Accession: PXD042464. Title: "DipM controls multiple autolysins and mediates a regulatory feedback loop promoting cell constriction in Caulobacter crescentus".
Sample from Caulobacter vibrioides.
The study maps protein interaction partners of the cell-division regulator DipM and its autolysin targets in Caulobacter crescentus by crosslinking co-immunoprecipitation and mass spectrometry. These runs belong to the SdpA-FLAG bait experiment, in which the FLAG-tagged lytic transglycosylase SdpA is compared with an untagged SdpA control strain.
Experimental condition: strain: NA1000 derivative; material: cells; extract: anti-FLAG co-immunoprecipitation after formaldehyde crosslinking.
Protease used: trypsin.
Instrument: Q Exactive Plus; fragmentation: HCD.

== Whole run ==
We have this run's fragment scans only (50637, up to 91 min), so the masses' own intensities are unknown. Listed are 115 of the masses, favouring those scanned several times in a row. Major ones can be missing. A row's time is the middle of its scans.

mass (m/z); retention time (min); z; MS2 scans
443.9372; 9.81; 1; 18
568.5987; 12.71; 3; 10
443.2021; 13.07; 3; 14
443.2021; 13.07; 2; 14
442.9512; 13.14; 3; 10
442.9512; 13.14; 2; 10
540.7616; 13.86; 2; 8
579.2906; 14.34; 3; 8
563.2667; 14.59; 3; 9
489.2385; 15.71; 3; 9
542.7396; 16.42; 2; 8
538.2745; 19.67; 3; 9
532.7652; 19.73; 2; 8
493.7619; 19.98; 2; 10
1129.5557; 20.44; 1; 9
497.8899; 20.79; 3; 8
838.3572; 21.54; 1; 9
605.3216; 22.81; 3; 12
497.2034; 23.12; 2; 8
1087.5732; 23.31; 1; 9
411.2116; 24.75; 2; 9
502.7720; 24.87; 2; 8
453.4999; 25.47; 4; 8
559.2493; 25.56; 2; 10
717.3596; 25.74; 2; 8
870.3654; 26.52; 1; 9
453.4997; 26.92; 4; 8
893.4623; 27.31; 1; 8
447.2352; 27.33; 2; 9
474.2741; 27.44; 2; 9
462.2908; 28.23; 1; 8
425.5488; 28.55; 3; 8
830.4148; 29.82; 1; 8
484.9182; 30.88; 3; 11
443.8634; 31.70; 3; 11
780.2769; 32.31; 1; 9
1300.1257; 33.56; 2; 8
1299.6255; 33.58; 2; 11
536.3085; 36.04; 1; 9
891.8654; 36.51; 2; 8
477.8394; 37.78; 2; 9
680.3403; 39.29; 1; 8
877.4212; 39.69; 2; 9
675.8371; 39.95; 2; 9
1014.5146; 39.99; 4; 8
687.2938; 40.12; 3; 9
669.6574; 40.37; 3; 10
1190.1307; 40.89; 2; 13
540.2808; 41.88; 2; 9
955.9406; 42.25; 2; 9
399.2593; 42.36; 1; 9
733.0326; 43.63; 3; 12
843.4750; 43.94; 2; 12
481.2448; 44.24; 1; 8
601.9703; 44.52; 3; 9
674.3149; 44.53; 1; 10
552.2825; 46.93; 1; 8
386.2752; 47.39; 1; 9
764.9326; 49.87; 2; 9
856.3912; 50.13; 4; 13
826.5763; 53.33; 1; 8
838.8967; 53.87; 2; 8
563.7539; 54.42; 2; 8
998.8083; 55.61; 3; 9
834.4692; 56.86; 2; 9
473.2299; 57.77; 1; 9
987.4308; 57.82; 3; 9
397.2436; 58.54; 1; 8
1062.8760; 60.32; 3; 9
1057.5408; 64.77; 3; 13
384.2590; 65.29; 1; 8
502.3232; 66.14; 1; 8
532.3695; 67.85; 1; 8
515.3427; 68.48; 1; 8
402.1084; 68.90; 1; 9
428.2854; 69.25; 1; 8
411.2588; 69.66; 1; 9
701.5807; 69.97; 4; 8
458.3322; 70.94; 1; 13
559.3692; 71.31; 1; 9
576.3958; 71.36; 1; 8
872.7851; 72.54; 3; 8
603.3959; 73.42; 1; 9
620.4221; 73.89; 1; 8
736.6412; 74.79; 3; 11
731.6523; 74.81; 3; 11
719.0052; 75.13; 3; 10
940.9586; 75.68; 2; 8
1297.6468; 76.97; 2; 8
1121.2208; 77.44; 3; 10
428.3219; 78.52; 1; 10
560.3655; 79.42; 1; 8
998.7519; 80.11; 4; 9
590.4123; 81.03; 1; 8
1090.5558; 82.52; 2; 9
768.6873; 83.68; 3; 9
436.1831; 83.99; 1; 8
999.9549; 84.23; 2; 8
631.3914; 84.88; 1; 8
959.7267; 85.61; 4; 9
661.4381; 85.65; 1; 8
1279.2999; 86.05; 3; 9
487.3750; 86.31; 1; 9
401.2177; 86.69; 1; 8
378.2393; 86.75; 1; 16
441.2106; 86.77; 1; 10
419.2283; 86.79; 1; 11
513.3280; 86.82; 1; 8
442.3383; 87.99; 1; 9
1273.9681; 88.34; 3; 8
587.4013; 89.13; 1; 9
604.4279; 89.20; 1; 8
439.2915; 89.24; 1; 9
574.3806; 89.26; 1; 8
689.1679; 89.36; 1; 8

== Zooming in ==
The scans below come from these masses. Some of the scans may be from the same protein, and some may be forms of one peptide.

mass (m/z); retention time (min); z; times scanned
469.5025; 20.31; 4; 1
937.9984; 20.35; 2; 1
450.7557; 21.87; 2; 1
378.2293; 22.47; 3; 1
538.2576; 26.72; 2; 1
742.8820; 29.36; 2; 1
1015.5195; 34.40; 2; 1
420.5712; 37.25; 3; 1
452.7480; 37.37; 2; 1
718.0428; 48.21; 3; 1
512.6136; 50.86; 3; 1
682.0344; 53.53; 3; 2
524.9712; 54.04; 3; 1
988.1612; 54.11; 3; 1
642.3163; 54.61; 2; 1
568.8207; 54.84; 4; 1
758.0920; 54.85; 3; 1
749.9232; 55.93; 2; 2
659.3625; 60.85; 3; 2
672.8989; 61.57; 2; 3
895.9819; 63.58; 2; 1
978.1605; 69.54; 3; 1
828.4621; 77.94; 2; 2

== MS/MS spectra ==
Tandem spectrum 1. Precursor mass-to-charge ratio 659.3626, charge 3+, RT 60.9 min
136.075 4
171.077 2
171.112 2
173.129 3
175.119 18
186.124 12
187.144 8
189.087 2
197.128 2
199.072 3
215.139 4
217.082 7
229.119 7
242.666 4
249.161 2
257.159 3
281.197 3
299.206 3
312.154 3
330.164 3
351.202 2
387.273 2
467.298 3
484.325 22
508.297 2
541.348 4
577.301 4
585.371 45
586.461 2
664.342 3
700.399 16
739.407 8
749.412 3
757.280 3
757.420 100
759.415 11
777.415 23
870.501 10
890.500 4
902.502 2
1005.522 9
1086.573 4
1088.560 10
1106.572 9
What each peak is: y1 +R 175.12; y3 +LV 387.27; y4 +P 484.33; y4++ 242.67; y5 +T 585.37; y6 +D 700.40; y7 +G 757.42; y8 +I 870.50; y10 +DT 1086.57; b2 +GK 186.12; b3 +I 299.21; b5 +YD 577.30; b7 +SI 777.42; b8 +I 890.50; b9 +D 1005.52; b10 +T 1106.57; y2-NH3 257.16; y4-NH3 467.30; y7-H2O 739.41; b3-H2O 281.20; b10-H2O 1088.56; internal IG 171.11; internal TI-CO 187.14; internal DT-CO 189.09; internal TI-H2O 197.13; internal DT-H2O 199.07; internal TI 215.14; internal DT 217.08; internal ID 229.12; internal IDT-H2O 312.15; internal IDT 330.16; imm(Y) 136.08
Best match: GKIYDSIIDTIGDTPLVR 0.99

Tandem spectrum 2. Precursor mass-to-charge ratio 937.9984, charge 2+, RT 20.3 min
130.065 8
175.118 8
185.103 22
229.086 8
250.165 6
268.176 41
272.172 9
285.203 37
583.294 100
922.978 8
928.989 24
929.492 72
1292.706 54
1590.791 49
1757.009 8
What each peak is: y1 +R 175.12; y2 +P 272.17; y5 +SHS 583.29; y14 1590.79; b2 +KR 285.20; b11 1292.71; b2-NH3 268.18; prec-H2O++ 928.99; prec-NH3++ 929.49
Best match: KRPYYSIVVADSHSPR 0.90

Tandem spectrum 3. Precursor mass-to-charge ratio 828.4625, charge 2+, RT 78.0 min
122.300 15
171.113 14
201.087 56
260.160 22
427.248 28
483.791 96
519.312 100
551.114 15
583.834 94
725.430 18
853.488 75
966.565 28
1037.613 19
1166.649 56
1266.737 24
What each peak is: y3 +LGA 260.16; b8 725.43; b9 +Q 853.49; b9++ 427.25; b10 +I 966.57; b10++ 483.79; b11 +A 1037.61; b11++ 519.31; b12 +E 1166.65; b12++ 583.83; internal AV 171.11; internal AE 201.09
Best match: KGAALNAVQIAEVMLGA 0.90

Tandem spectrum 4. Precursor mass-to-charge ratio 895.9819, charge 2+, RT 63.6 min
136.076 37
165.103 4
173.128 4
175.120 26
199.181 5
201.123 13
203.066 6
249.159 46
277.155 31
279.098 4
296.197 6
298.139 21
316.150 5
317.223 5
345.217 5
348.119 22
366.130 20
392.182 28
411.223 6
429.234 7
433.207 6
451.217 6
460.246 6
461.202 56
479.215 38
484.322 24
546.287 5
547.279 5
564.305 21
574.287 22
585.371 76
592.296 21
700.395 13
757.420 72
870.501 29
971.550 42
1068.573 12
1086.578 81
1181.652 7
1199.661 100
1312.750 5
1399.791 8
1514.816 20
Compared with scan 1, this peptide measures about 185.12 Da lighter. Recurring here: scan 1's y1, y4, y5, y6, y7, y8 and y10. Moved by the same mass: scan 1's b5 to 392.18 (b3 here), b7 to 592.30 (b5 here).
What each peak is: y1 +R 175.12; y4 +PLV 484.32; y5 +T 585.37; y6 +D 700.40; y7 +G 757.42; y8 +I 870.50; y9 +T 971.55; y10 +D 1086.58; y11 +I 1199.66; y12 +I 1312.75; y13 +S 1399.79; y14 +D 1514.82; b2 +IY 277.16; b3 +D 392.18; b4 +S 479.22; b5 +I 592.30; y10-H2O 1068.57; y11-H2O 1181.65; b4-H2O 461.20; b5-H2O 574.29; a2 249.16; a4 451.22; a5 564.31; internal SI-CO 173.13; internal SI 201.12; internal DS 203.07; internal YD 279.10; internal DSI-H2O 298.14; internal DSI 316.15; internal YDS-H2O 348.12; internal YDS 366.13; internal DSII 429.23; imm(Y) 136.08
Best match: IYDSIIDTIGDTPLVR 0.99

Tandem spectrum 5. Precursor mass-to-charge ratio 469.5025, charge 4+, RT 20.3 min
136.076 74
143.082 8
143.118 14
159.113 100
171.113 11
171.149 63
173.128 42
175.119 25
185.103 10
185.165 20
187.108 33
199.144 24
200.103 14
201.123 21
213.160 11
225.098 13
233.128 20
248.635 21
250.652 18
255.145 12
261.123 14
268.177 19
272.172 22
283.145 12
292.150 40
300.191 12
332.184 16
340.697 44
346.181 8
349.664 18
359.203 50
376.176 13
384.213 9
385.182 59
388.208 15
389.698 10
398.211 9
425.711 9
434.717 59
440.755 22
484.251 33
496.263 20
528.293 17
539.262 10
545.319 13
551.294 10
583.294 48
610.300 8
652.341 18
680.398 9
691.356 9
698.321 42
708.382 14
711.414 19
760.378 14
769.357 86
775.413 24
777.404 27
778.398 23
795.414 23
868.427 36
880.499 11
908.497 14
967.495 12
Same neutral mass as scan 2, at another charge and at about the same time. The peaks in common include that scan's y1, y2 and y5.
What each peak is: y1 +R 175.12; y2 +P 272.17; y3 +S 359.20; y4 +H 496.26; y4++ 248.64; y5 +S 583.29; y5++ 292.15; y6 +D 698.32; y6++ 349.66; y7 +A 769.36; y7++ 385.18; y8 +V 868.43; y8++ 434.72; y9 +V 967.50; y9++ 484.25; b4 545.32; b5 +Y 708.38; b6 +S 795.41; b6++ 398.21; b7 +I 908.50; y2-NH3 255.15; y5-H2O++ 283.15; y7-H2O++ 376.18; y8-H2O++ 425.71; b2-NH3 268.18; b4-NH3 528.29; b5-NH3 691.36; b5-NH3++ 346.18; b6-H2O 777.40; b6-NH3++ 389.70; a7 880.50; internal VA-CO 143.12; internal VA 171.11; internal VV-CO 171.15; internal SI-CO 173.13; internal IV-CO 185.17; internal VV 199.14; internal SI 201.12; internal IV 213.16; internal SH 225.10; internal PY-CO 233.13; internal PY 261.12; internal SIV 300.19; imm(Y) 136.08
Best match: KRPYYSIVVADSHSPR 0.99

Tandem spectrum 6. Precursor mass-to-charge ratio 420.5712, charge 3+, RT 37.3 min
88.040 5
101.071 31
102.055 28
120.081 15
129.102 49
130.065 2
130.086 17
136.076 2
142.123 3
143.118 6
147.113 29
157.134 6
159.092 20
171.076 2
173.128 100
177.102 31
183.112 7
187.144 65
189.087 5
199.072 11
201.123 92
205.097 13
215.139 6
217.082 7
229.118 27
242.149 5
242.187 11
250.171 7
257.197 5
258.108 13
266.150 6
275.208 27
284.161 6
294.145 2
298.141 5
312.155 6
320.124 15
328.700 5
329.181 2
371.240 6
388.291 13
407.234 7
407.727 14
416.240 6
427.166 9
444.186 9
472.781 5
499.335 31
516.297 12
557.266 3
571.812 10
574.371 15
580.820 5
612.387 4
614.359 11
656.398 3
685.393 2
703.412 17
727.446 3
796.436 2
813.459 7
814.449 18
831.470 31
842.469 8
What each peak is: y1 +K 147.11; y2 +K 275.21; y3 +L 388.29; y4 +W 574.37; y5 +E 703.41; y6 +Q 831.47; y6++ 416.24; y7++ +I 472.78; y8++ +S 516.30; y9++ +E 580.82; b2 +VE 229.12; y1-H2O 129.10; y1-NH3 130.09; y2-H2O 257.20; y6-H2O 813.46; y6-NH3 814.45; y6-H2O++ 407.23; y6-NH3++ 407.73; y9-H2O++ 571.81; b3-H2O 298.14; a2 201.12; internal ES-CO 189.09; internal ES-H2O 199.07; internal ES 217.08; internal IQ 242.15; internal LK 242.19; internal QE 258.11; internal SIQ 329.18; internal QEW 444.19; imm(Q) 101.07; imm(E) 102.06; imm(W) 159.09
Best match: VESIQEWLKK 0.99
Likely interfering peptide: TIGFDIDPVRK [z=3] - b2 215.14; y4 499.34; y5 614.36; y6 727.45; y7 842.47

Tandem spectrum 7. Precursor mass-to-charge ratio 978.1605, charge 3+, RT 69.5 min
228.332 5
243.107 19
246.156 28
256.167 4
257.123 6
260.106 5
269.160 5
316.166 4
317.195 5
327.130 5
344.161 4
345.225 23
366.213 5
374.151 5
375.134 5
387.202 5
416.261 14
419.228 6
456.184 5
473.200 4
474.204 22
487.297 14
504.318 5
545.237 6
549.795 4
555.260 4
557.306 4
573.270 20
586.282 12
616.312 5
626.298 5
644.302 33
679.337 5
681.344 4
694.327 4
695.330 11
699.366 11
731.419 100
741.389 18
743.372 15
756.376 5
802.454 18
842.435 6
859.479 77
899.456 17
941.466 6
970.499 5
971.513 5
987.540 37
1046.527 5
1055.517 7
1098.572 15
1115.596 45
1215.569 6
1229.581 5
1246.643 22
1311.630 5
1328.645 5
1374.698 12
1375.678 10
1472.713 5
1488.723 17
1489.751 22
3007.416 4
What each peak is: none made
Best match: unknown

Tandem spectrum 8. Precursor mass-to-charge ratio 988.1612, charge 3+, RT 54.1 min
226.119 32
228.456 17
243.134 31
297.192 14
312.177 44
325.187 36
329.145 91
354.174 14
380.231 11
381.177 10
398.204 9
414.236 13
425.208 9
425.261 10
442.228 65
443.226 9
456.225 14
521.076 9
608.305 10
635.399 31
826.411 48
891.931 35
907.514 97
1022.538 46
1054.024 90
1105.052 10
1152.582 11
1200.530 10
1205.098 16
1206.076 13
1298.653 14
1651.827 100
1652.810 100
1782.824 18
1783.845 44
What each peak is: y2 +HR 312.18; y3 +I 425.26; y5 +PL 635.40; y8 +SAN 907.51; y9 +N[Deamidated] 1022.54; y11 +FE 1298.65; y14 +PQQ 1651.83; y14++ 826.41; y15++ +M 891.93; y19++ 1054.02; b3 +AQE 329.15; b4 +L 442.23; b4-NH3 425.21; a4 414.24; internal PQ 226.12; internal EL 243.13; internal NPL 325.19; internal PQQ 354.17; internal VMPQ 456.23
Best match: AQELIEATPGAVMPQQFEN[Deamidated]SANPLIHR 0.85

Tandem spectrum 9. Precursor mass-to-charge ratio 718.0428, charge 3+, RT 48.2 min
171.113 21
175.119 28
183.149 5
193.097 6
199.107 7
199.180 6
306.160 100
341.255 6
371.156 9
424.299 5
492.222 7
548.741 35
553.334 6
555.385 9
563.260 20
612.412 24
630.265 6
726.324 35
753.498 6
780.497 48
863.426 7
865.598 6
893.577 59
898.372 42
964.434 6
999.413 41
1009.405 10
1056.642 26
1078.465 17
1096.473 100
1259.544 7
What each peak is: y1 +R 175.12; y2 +M 306.16; y4 +AD 492.22; y5 +A 563.26; y6 +Y 726.32; y8 +GD 898.37; y9 +T 999.41; y10 +P 1096.47; y10++ 548.74; y11 +Y 1259.54; y11++ 630.27; b3 +KLV 341.26; b5 +TL 555.39; b6 +G 612.41; b8 +PA 780.50; b9 +I 893.58; b10 +Y 1056.64; y10-H2O 1078.47; internal LG 171.11; internal PT 199.11; internal PTGD 371.16
Best match: KLVTLGPAIYPTGDYAADMR 0.99

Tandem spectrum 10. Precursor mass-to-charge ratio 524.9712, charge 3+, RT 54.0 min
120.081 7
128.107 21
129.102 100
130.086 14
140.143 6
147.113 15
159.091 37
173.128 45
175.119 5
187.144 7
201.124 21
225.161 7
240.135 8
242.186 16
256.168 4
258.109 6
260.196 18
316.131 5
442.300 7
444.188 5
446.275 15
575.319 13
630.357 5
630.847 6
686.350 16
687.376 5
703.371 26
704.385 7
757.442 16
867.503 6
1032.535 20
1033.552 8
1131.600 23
What each peak is: y1 +K 147.11; y2 +L 260.20; y3 +W 446.28; y4 +E 575.32; y5 +Q 703.37; y8 +ESI 1032.54; y9 +V 1131.60; y10++ +K 630.36; b2 +VT 201.12; b4 +LK 442.30; b7 +VES 757.44; y1-H2O 129.10; y1-NH3 130.09; y2-H2O 242.19; y5-NH3 686.35; a2 173.13; internal QE 258.11; internal EW 316.13; internal QEW 444.19; imm(W) 159.09
Best match: VTLKVESIQEWLK 0.99

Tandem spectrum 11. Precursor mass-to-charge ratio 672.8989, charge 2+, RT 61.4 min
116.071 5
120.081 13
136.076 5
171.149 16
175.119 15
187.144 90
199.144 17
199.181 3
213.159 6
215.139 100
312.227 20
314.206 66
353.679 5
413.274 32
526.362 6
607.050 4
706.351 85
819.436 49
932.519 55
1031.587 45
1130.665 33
What each peak is: y1 +R 175.12; y6 706.35; y6++ 353.68; y7 +I 819.44; y8 +I 932.52; y9 +V 1031.59; y10 +V 1130.67; b2 +TI 215.14; b3 +V 314.21; b4 +V 413.27; b5 +I 526.36; a2 187.14; internal VV-CO 171.15; internal VV 199.14; internal IV 213.16; internal IVV 312.23; imm(F) 120.08
Best match: TIVVIIPSFAER 0.99

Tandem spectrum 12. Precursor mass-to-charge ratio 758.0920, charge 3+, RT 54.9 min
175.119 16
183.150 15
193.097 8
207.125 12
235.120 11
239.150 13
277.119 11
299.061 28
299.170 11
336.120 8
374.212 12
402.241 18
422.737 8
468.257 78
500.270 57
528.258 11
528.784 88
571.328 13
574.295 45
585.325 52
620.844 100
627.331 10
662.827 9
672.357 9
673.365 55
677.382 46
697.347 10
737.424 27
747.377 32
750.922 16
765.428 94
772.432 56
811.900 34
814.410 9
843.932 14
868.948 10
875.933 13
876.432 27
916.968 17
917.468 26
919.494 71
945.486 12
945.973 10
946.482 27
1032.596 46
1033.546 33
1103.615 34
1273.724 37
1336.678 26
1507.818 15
What each peak is: y1 +R 175.12; y3 +NL 402.24; y5 +GD 574.30; y6 +V 673.37; y7 +V 772.43; y8 +F 919.49; y9 +L 1032.60; y10 +A 1103.62; y12 +GL 1273.72; y14 +PH 1507.82; b4 468.26; b7 +PTV 765.43; b9++ +PH 500.27; b10++ +G 528.78; b11++ +L 585.33; b12++ +A 620.84; b13++ +L 677.38; b14++ +F 750.92; b2-NH3 239.15; b7-H2O++ 374.21; b8-H2O++ 422.74; internal PH-CO 207.13; internal PH 235.12
Best match: VRPDPTVPHGLALFVVGDNLR 0.99

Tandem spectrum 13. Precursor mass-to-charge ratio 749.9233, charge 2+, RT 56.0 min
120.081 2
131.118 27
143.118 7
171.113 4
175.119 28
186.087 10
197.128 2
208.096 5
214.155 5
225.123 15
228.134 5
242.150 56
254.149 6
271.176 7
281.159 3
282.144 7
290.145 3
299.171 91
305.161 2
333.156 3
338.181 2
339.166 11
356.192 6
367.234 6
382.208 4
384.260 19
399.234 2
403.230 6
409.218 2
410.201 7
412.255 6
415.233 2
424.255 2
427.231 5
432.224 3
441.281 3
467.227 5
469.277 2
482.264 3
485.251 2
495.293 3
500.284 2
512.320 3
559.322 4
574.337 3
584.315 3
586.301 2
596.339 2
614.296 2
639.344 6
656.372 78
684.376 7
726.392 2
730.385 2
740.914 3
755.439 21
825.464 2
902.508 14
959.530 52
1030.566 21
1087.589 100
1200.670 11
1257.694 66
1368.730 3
What each peak is: y1 +R 175.12; y2 +D 290.15; y3 +L 403.23; y5 +GV 559.32; y6 +P 656.37; y7 +V 755.44; y8 +F 902.51; y9 +G 959.53; y10 +A 1030.57; y11 +G 1087.59; y12 +I 1200.67; y13 +G 1257.69; b2 +IQ 242.15; b3 +G 299.17; b4 +I 412.26; b5 +G 469.28; y6-NH3 639.34; y14-NH3 1368.73; y14-H2O++ 684.38; b2-NH3 225.12; b3-H2O 281.16; b3-NH3 282.14; b8-H2O 726.39; b9-H2O 825.46; a2 214.16; a3 271.18; a4 384.26; a5 441.28; prec-H2O++ 740.91; internal GI-CO 143.12; internal GI 171.11; internal QG 186.09; internal VP 197.13; internal GIG 228.13; internal VPG 254.15; internal GAGF 333.16; internal QGIG 356.19; internal PGVL 367.23; internal PGVLD 482.26; imm(F) 120.08
Best match: IQGIGAGFVPGVLDR 0.99

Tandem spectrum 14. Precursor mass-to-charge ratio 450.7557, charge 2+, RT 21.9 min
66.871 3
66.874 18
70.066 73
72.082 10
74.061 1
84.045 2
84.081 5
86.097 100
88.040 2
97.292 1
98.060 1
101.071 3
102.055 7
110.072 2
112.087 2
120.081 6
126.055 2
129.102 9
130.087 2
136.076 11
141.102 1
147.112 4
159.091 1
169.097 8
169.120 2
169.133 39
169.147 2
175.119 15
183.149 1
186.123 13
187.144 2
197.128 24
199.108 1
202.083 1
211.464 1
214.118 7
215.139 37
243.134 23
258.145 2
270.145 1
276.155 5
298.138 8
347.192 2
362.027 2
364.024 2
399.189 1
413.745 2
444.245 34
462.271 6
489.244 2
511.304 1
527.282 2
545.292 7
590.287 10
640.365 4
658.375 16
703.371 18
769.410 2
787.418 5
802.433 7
What each peak is: y1 +K 147.11; y2 +E 276.16; y3 +A 347.19; y4 +P 444.25; y5 +T 545.29; y6 +L 658.38; y7 +E 787.42; b2 +LE 243.13; y1-H2O 129.10; y1-NH3 130.09; y2-H2O 258.15; y5-H2O 527.28; y6-H2O 640.37; y7-H2O 769.41; a2 215.14; internal PA-CO 141.10; internal PA 169.10; internal TP 199.11; internal TPA 270.15; internal PAE 298.14; internal TPAE 399.19; imm(P) 70.07; imm(T) 74.06; imm(E-H2O) 84.05; imm(K-NH3) 84.08; imm(L/I) 86.10; imm(E) 102.06
Best match: LELTPAEK 0.99

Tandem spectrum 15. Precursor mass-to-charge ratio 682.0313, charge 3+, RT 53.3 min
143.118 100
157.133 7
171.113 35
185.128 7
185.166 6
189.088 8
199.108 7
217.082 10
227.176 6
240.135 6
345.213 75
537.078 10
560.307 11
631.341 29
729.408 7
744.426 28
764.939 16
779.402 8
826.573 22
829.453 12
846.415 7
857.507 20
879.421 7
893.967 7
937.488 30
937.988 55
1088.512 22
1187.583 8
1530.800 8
What each peak is: y3 +PTK 345.21; y5 +SQ 560.31; y6 +A 631.34; y7 +L 744.43; y8 +I 857.51; y13++ 729.41; y14++ +A 764.94; y15++ +E 829.45; y16++ +E 893.97; y17++ +S 937.49; b2 +GI 171.11; b10 1088.51; b11 +V 1187.58; b3-H2O 240.14; a2 143.12; internal LA-CO 157.13; internal LA 185.13; internal SE-CO 189.09; internal PT 199.11; internal SE 217.08; internal IL 227.18; y17++ iso1 937.99
Best match: GISEEAVMRDVILASQPTK 0.99

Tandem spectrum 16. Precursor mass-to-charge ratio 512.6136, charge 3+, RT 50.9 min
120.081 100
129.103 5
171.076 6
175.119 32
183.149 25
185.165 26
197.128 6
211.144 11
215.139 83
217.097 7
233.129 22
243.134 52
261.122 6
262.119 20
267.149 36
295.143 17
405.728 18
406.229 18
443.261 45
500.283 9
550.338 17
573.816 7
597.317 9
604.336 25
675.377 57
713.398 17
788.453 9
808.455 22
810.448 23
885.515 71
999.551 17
What each peak is: y1 +R 175.12; y5 604.34; y6 +A 675.38; y7 +I 788.45; y8 +P 885.52; y8++ 443.26; y9 +N 999.55; y9++ 500.28; y10++ +F 573.82; b2 +LE 243.13; a2 215.14; internal PI-CO 183.15; internal PI 211.14; internal FN 262.12; internal FF-CO 267.15; internal FF 295.14; imm(F) 120.08
Best match: LEFFNPIASVKDR 0.99

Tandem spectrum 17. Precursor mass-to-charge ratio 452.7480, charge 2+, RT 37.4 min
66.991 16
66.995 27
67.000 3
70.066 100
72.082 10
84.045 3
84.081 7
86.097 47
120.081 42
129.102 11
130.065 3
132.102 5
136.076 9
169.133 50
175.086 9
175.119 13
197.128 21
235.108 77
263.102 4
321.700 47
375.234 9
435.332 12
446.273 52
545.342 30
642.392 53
What each peak is: y1 +R 175.12; y3 +SL 375.23; y4 +A 446.27; y5 +V 545.34; y6 +P 642.39; y6++ 321.70; b2 +DF 263.10; a2 235.11; internal PV-CO 169.13; internal PV 197.13; imm(P) 70.07; imm(V) 72.08; imm(L/I) 86.10; imm(F) 120.08
Best match: DFPVASLR 0.99

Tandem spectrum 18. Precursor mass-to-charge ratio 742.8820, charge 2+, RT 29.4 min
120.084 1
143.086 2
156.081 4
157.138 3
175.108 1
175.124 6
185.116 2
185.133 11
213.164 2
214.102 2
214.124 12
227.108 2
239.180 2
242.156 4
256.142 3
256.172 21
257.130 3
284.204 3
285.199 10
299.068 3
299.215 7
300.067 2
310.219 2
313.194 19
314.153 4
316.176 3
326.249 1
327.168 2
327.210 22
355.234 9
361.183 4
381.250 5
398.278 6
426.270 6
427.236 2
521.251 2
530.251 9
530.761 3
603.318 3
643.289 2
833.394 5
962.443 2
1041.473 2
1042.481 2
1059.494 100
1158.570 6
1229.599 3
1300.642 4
What each peak is: y3 +GER 361.18; y5 +IE 603.32; y7 +TE 833.39; y8 +E 962.44; y9 +P 1059.49; y9++ 530.25; y10 +V 1158.57; y11 +A 1229.60; y12 +A 1300.64; b5 426.27; y9-H2O 1041.47; y9-NH3 1042.48; y9-H2O++ 521.25; a5 398.28
Best match: IAAAVPETEIEGER 0.99

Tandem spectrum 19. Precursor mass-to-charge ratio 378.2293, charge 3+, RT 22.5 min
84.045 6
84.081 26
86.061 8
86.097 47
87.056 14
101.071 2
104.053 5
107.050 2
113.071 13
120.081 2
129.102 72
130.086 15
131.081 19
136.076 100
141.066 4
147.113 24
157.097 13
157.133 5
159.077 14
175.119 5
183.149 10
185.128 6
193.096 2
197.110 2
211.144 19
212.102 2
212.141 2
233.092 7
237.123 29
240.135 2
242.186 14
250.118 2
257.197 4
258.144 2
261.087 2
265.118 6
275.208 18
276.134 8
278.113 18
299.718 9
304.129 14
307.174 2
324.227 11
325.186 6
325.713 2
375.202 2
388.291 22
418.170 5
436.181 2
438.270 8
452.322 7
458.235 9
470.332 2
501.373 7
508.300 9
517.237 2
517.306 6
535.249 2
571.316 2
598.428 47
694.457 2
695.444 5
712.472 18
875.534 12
What each peak is: y1 +K 147.11; y2 +K 275.21; y3 +L 388.29; y4 +L 501.37; y5 +P 598.43; y5++ 299.72; y6 +N 712.47; y7 +Y 875.53; y7++ 438.27; y9++ +GT 517.31; b2 +VG 157.10; b3 +T 258.14; b5 +YN 535.25; y1-NH3 130.09; y2-H2O 257.20; y6-NH3 695.44; y9-H2O++ 508.30; b3-H2O 240.14; b5-H2O 517.24; a2 129.10; internal GT-CO 131.08; internal GT-H2O 141.07; internal GT 159.08; internal PL-CO 183.15; internal PL 211.14; internal NP 212.10; internal TY-CO 237.12; internal LK 242.19; internal YN-CO 250.12; internal TY 265.12; internal YN 278.11; internal PLL 324.23; internal NPL 325.19; internal GTYN 436.18; internal PLLK 452.32; imm(K-NH3) 84.08; imm(L/I) 86.10; imm(N) 87.06; imm(Y) 136.08
Best match: VGTYNPLLKK 0.99

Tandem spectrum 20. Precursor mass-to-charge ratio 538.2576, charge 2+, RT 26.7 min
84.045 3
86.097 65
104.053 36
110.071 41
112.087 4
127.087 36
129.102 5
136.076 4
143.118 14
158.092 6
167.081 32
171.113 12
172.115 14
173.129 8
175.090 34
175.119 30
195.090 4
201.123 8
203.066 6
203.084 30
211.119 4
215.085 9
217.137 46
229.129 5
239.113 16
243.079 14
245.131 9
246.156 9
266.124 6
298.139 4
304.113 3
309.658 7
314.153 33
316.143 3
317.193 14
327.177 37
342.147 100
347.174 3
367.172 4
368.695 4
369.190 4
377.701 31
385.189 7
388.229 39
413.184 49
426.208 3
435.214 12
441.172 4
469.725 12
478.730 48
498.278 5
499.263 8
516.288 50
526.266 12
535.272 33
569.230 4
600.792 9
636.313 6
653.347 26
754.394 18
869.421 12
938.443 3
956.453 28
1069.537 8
What each peak is: none made
Best match: unassigned

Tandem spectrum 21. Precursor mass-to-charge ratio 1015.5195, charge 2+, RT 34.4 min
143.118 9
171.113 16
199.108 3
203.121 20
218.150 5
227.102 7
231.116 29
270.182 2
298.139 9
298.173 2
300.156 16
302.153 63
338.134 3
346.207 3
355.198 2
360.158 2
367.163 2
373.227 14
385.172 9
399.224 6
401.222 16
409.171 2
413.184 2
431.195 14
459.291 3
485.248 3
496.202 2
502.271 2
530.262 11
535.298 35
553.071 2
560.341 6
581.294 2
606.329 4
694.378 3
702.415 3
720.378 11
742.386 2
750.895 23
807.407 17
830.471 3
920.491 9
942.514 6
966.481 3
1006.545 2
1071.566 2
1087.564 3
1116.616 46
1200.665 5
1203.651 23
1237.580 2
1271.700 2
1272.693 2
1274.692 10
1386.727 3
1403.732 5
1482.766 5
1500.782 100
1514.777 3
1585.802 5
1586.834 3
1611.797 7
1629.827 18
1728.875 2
What each peak is: y5 535.30; y6 +A 606.33; y8 +GG 720.38; y9 +S 807.41; y10 +L 920.49; y12 +PV 1116.62; y13 +S 1203.65; y14 +A 1274.69; y15 +E 1403.73; y16 +P 1500.78; y16++ 750.90; y17 +E 1629.83; y18 +V 1728.88; b2 +MV 231.12; b3 +A 302.15; b4 +V 401.22; b5 +E 530.26; y16-H2O 1482.77; y16-NH3++ 742.39; y17-H2O 1611.80; a2 203.12; a4 373.23; a5 502.27; internal VA-CO 143.12; internal VA 171.11; internal EP-CO 199.11; internal EP 227.10; internal VAV 270.18; internal PEA 298.14; internal AVE 300.16; internal ASPV 355.20; internal PEAS 385.17; internal VAVE 399.22; internal PEASPV 581.29
Best match: MVAVEPEASPVLSGGAPGPHK 0.99
Likely interfering peptide: KTTIAQDALEQQAATLQAK [z=2] - y2 218.15; y3 346.21; y4 459.29; y5 560.34; y7 702.42; y8 830.47; b10 1071.57; y11 1200.67; y12 1271.70; y13 1386.73; y14 1514.78

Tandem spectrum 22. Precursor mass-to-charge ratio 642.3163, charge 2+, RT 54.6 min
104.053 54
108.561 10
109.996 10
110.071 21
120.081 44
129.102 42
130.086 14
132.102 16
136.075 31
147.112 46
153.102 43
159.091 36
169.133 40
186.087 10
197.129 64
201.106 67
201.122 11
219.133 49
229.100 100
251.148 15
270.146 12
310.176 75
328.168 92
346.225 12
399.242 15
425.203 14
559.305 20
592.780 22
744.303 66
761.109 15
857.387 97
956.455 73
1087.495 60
What each peak is: y1 +K 147.11; y2 +Y 310.18; y3 +D 425.20; y6 +GMM 744.30; y7 +L 857.39; y8 +V 956.46; y9 +M 1087.50; y10++ +P 592.78; b2 +VP 197.13; b3 +M 328.17; y1-H2O 129.10; y1-NH3 130.09; a2 169.13; internal PM-CO 201.11; internal PM 229.10; imm(M) 104.05; imm(Y) 136.08
Best match: VPMVLGMMDYK 0.99

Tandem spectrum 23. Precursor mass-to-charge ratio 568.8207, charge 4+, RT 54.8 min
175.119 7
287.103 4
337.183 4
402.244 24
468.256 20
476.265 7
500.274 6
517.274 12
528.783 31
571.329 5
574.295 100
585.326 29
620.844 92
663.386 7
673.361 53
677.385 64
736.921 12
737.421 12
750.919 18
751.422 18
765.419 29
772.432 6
The same neutral mass as scan 12, in a different charge state and at about the same time. The peaks in common include that scan's b12++, b13++, b14++, y1, y3, y5, y6 and y7.
What each peak is: y1 +R 175.12; y3 +NL 402.24; y4 +D 517.27; y5 +G 574.30; y6 +V 673.36; y6++ 337.18; y7 +V 772.43; b4 468.26; b7 +PTV 765.42; b9++ +PH 500.27; b10++ +G 528.78; b11++ +L 585.33; b12++ +A 620.84; b13++ +L 677.39; b14++ +F 750.92; b14++ iso1 751.42
Best match: VRPDPTVPHGLALFVVGDNLR 0.99

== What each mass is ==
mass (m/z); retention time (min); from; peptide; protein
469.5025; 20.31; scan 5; KRPYYSIVVADSHSPR; rpsP
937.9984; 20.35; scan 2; KRPYYSIVVADSHSPR; rpsP
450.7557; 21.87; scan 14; LELTPAEK; cysteine synthase (A0A0H3CE62)
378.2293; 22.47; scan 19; VGTYNPLLKK; rpsP
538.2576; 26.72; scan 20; unlabelled; -
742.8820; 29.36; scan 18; IAAAVPETEIEGER; Aldo/keto reductase family protein (A0A0H3CCD3)
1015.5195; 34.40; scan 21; MVAVEPEASPVLSGGAPGPHK; cysteine synthase (A0A0H3CE62)
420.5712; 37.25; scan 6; VESIQEWLKK; rpsP
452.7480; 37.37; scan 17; DFPVASLR; asd
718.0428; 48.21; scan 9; KLVTLGPAIYPTGDYAADMR; 1-acyl-sn-glycerol-3-phosphate acyltransferase (A0A0H3C8N9)
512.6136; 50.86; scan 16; LEFFNPIASVKDR; cysteine synthase (A0A0H3CE62)
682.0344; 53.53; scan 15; GISEEAVMRDVILASQPTK; D-xylose 1-dehydrogenase (A0A0H3CDF4)
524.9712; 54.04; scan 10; VTLKVESIQEWLK; rpsP
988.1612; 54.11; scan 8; AQELIEATPGAVMPQQFEN[Deamidated]SANPLIHR; cysteine synthase (A0A0H3CE62)
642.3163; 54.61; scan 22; VPMVLGMMDYK; 1-acyl-sn-glycerol-3-phosphate acyltransferase (A0A0H3C8N9)
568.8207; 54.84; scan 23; VRPDPTVPHGLALFVVGDNLR; asd
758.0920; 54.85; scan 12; VRPDPTVPHGLALFVVGDNLR; asd
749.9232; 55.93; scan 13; IQGIGAGFVPGVLDR; cysteine synthase (A0A0H3CE62)
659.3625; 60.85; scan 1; GKIYDSIIDTIGDTPLVR; cysteine synthase (A0A0H3CE62)
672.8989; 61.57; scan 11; TIVVIIPSFAER; cysteine synthase (A0A0H3CE62)
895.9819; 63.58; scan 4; IYDSIIDTIGDTPLVR; cysteine synthase (A0A0H3CE62)
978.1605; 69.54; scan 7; unlabelled; -
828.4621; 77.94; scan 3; KGAALNAVQIAEVMLGA; asd

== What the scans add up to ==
- Scans 1, 4, 8, 11, 13, 14, 16 and 21: 8 peptides of cysteine synthase (CCNA_03740, A0A0H3CE62). These scans cover residues 19-36, 54-66, 133-140, 149-175, 219-254 and 307-318 of its 328 residues.
- Scans 2, 5, 6, 10 and 19: 4 peptides of Small ribosomal subunit protein bS16 (rpsP, B8GVS9). These scans cover residues 13-28, 36-45 and 51-64 of its 165 residues.
- Scans 3, 12, 17 and 23: 3 peptides of Aspartate-semialdehyde dehydrogenase (asd, A0A0H3CDS9). These scans cover residues 34-41 and 311-348 of its 348 residues.
- Scans 9 and 22: 2 peptides of 1-acyl-sn-glycerol-3-phosphate acyltransferase (CCNA_01977, A0A0H3C8N9). These scans cover residues 136-146 and 148-167 of its 196 residues.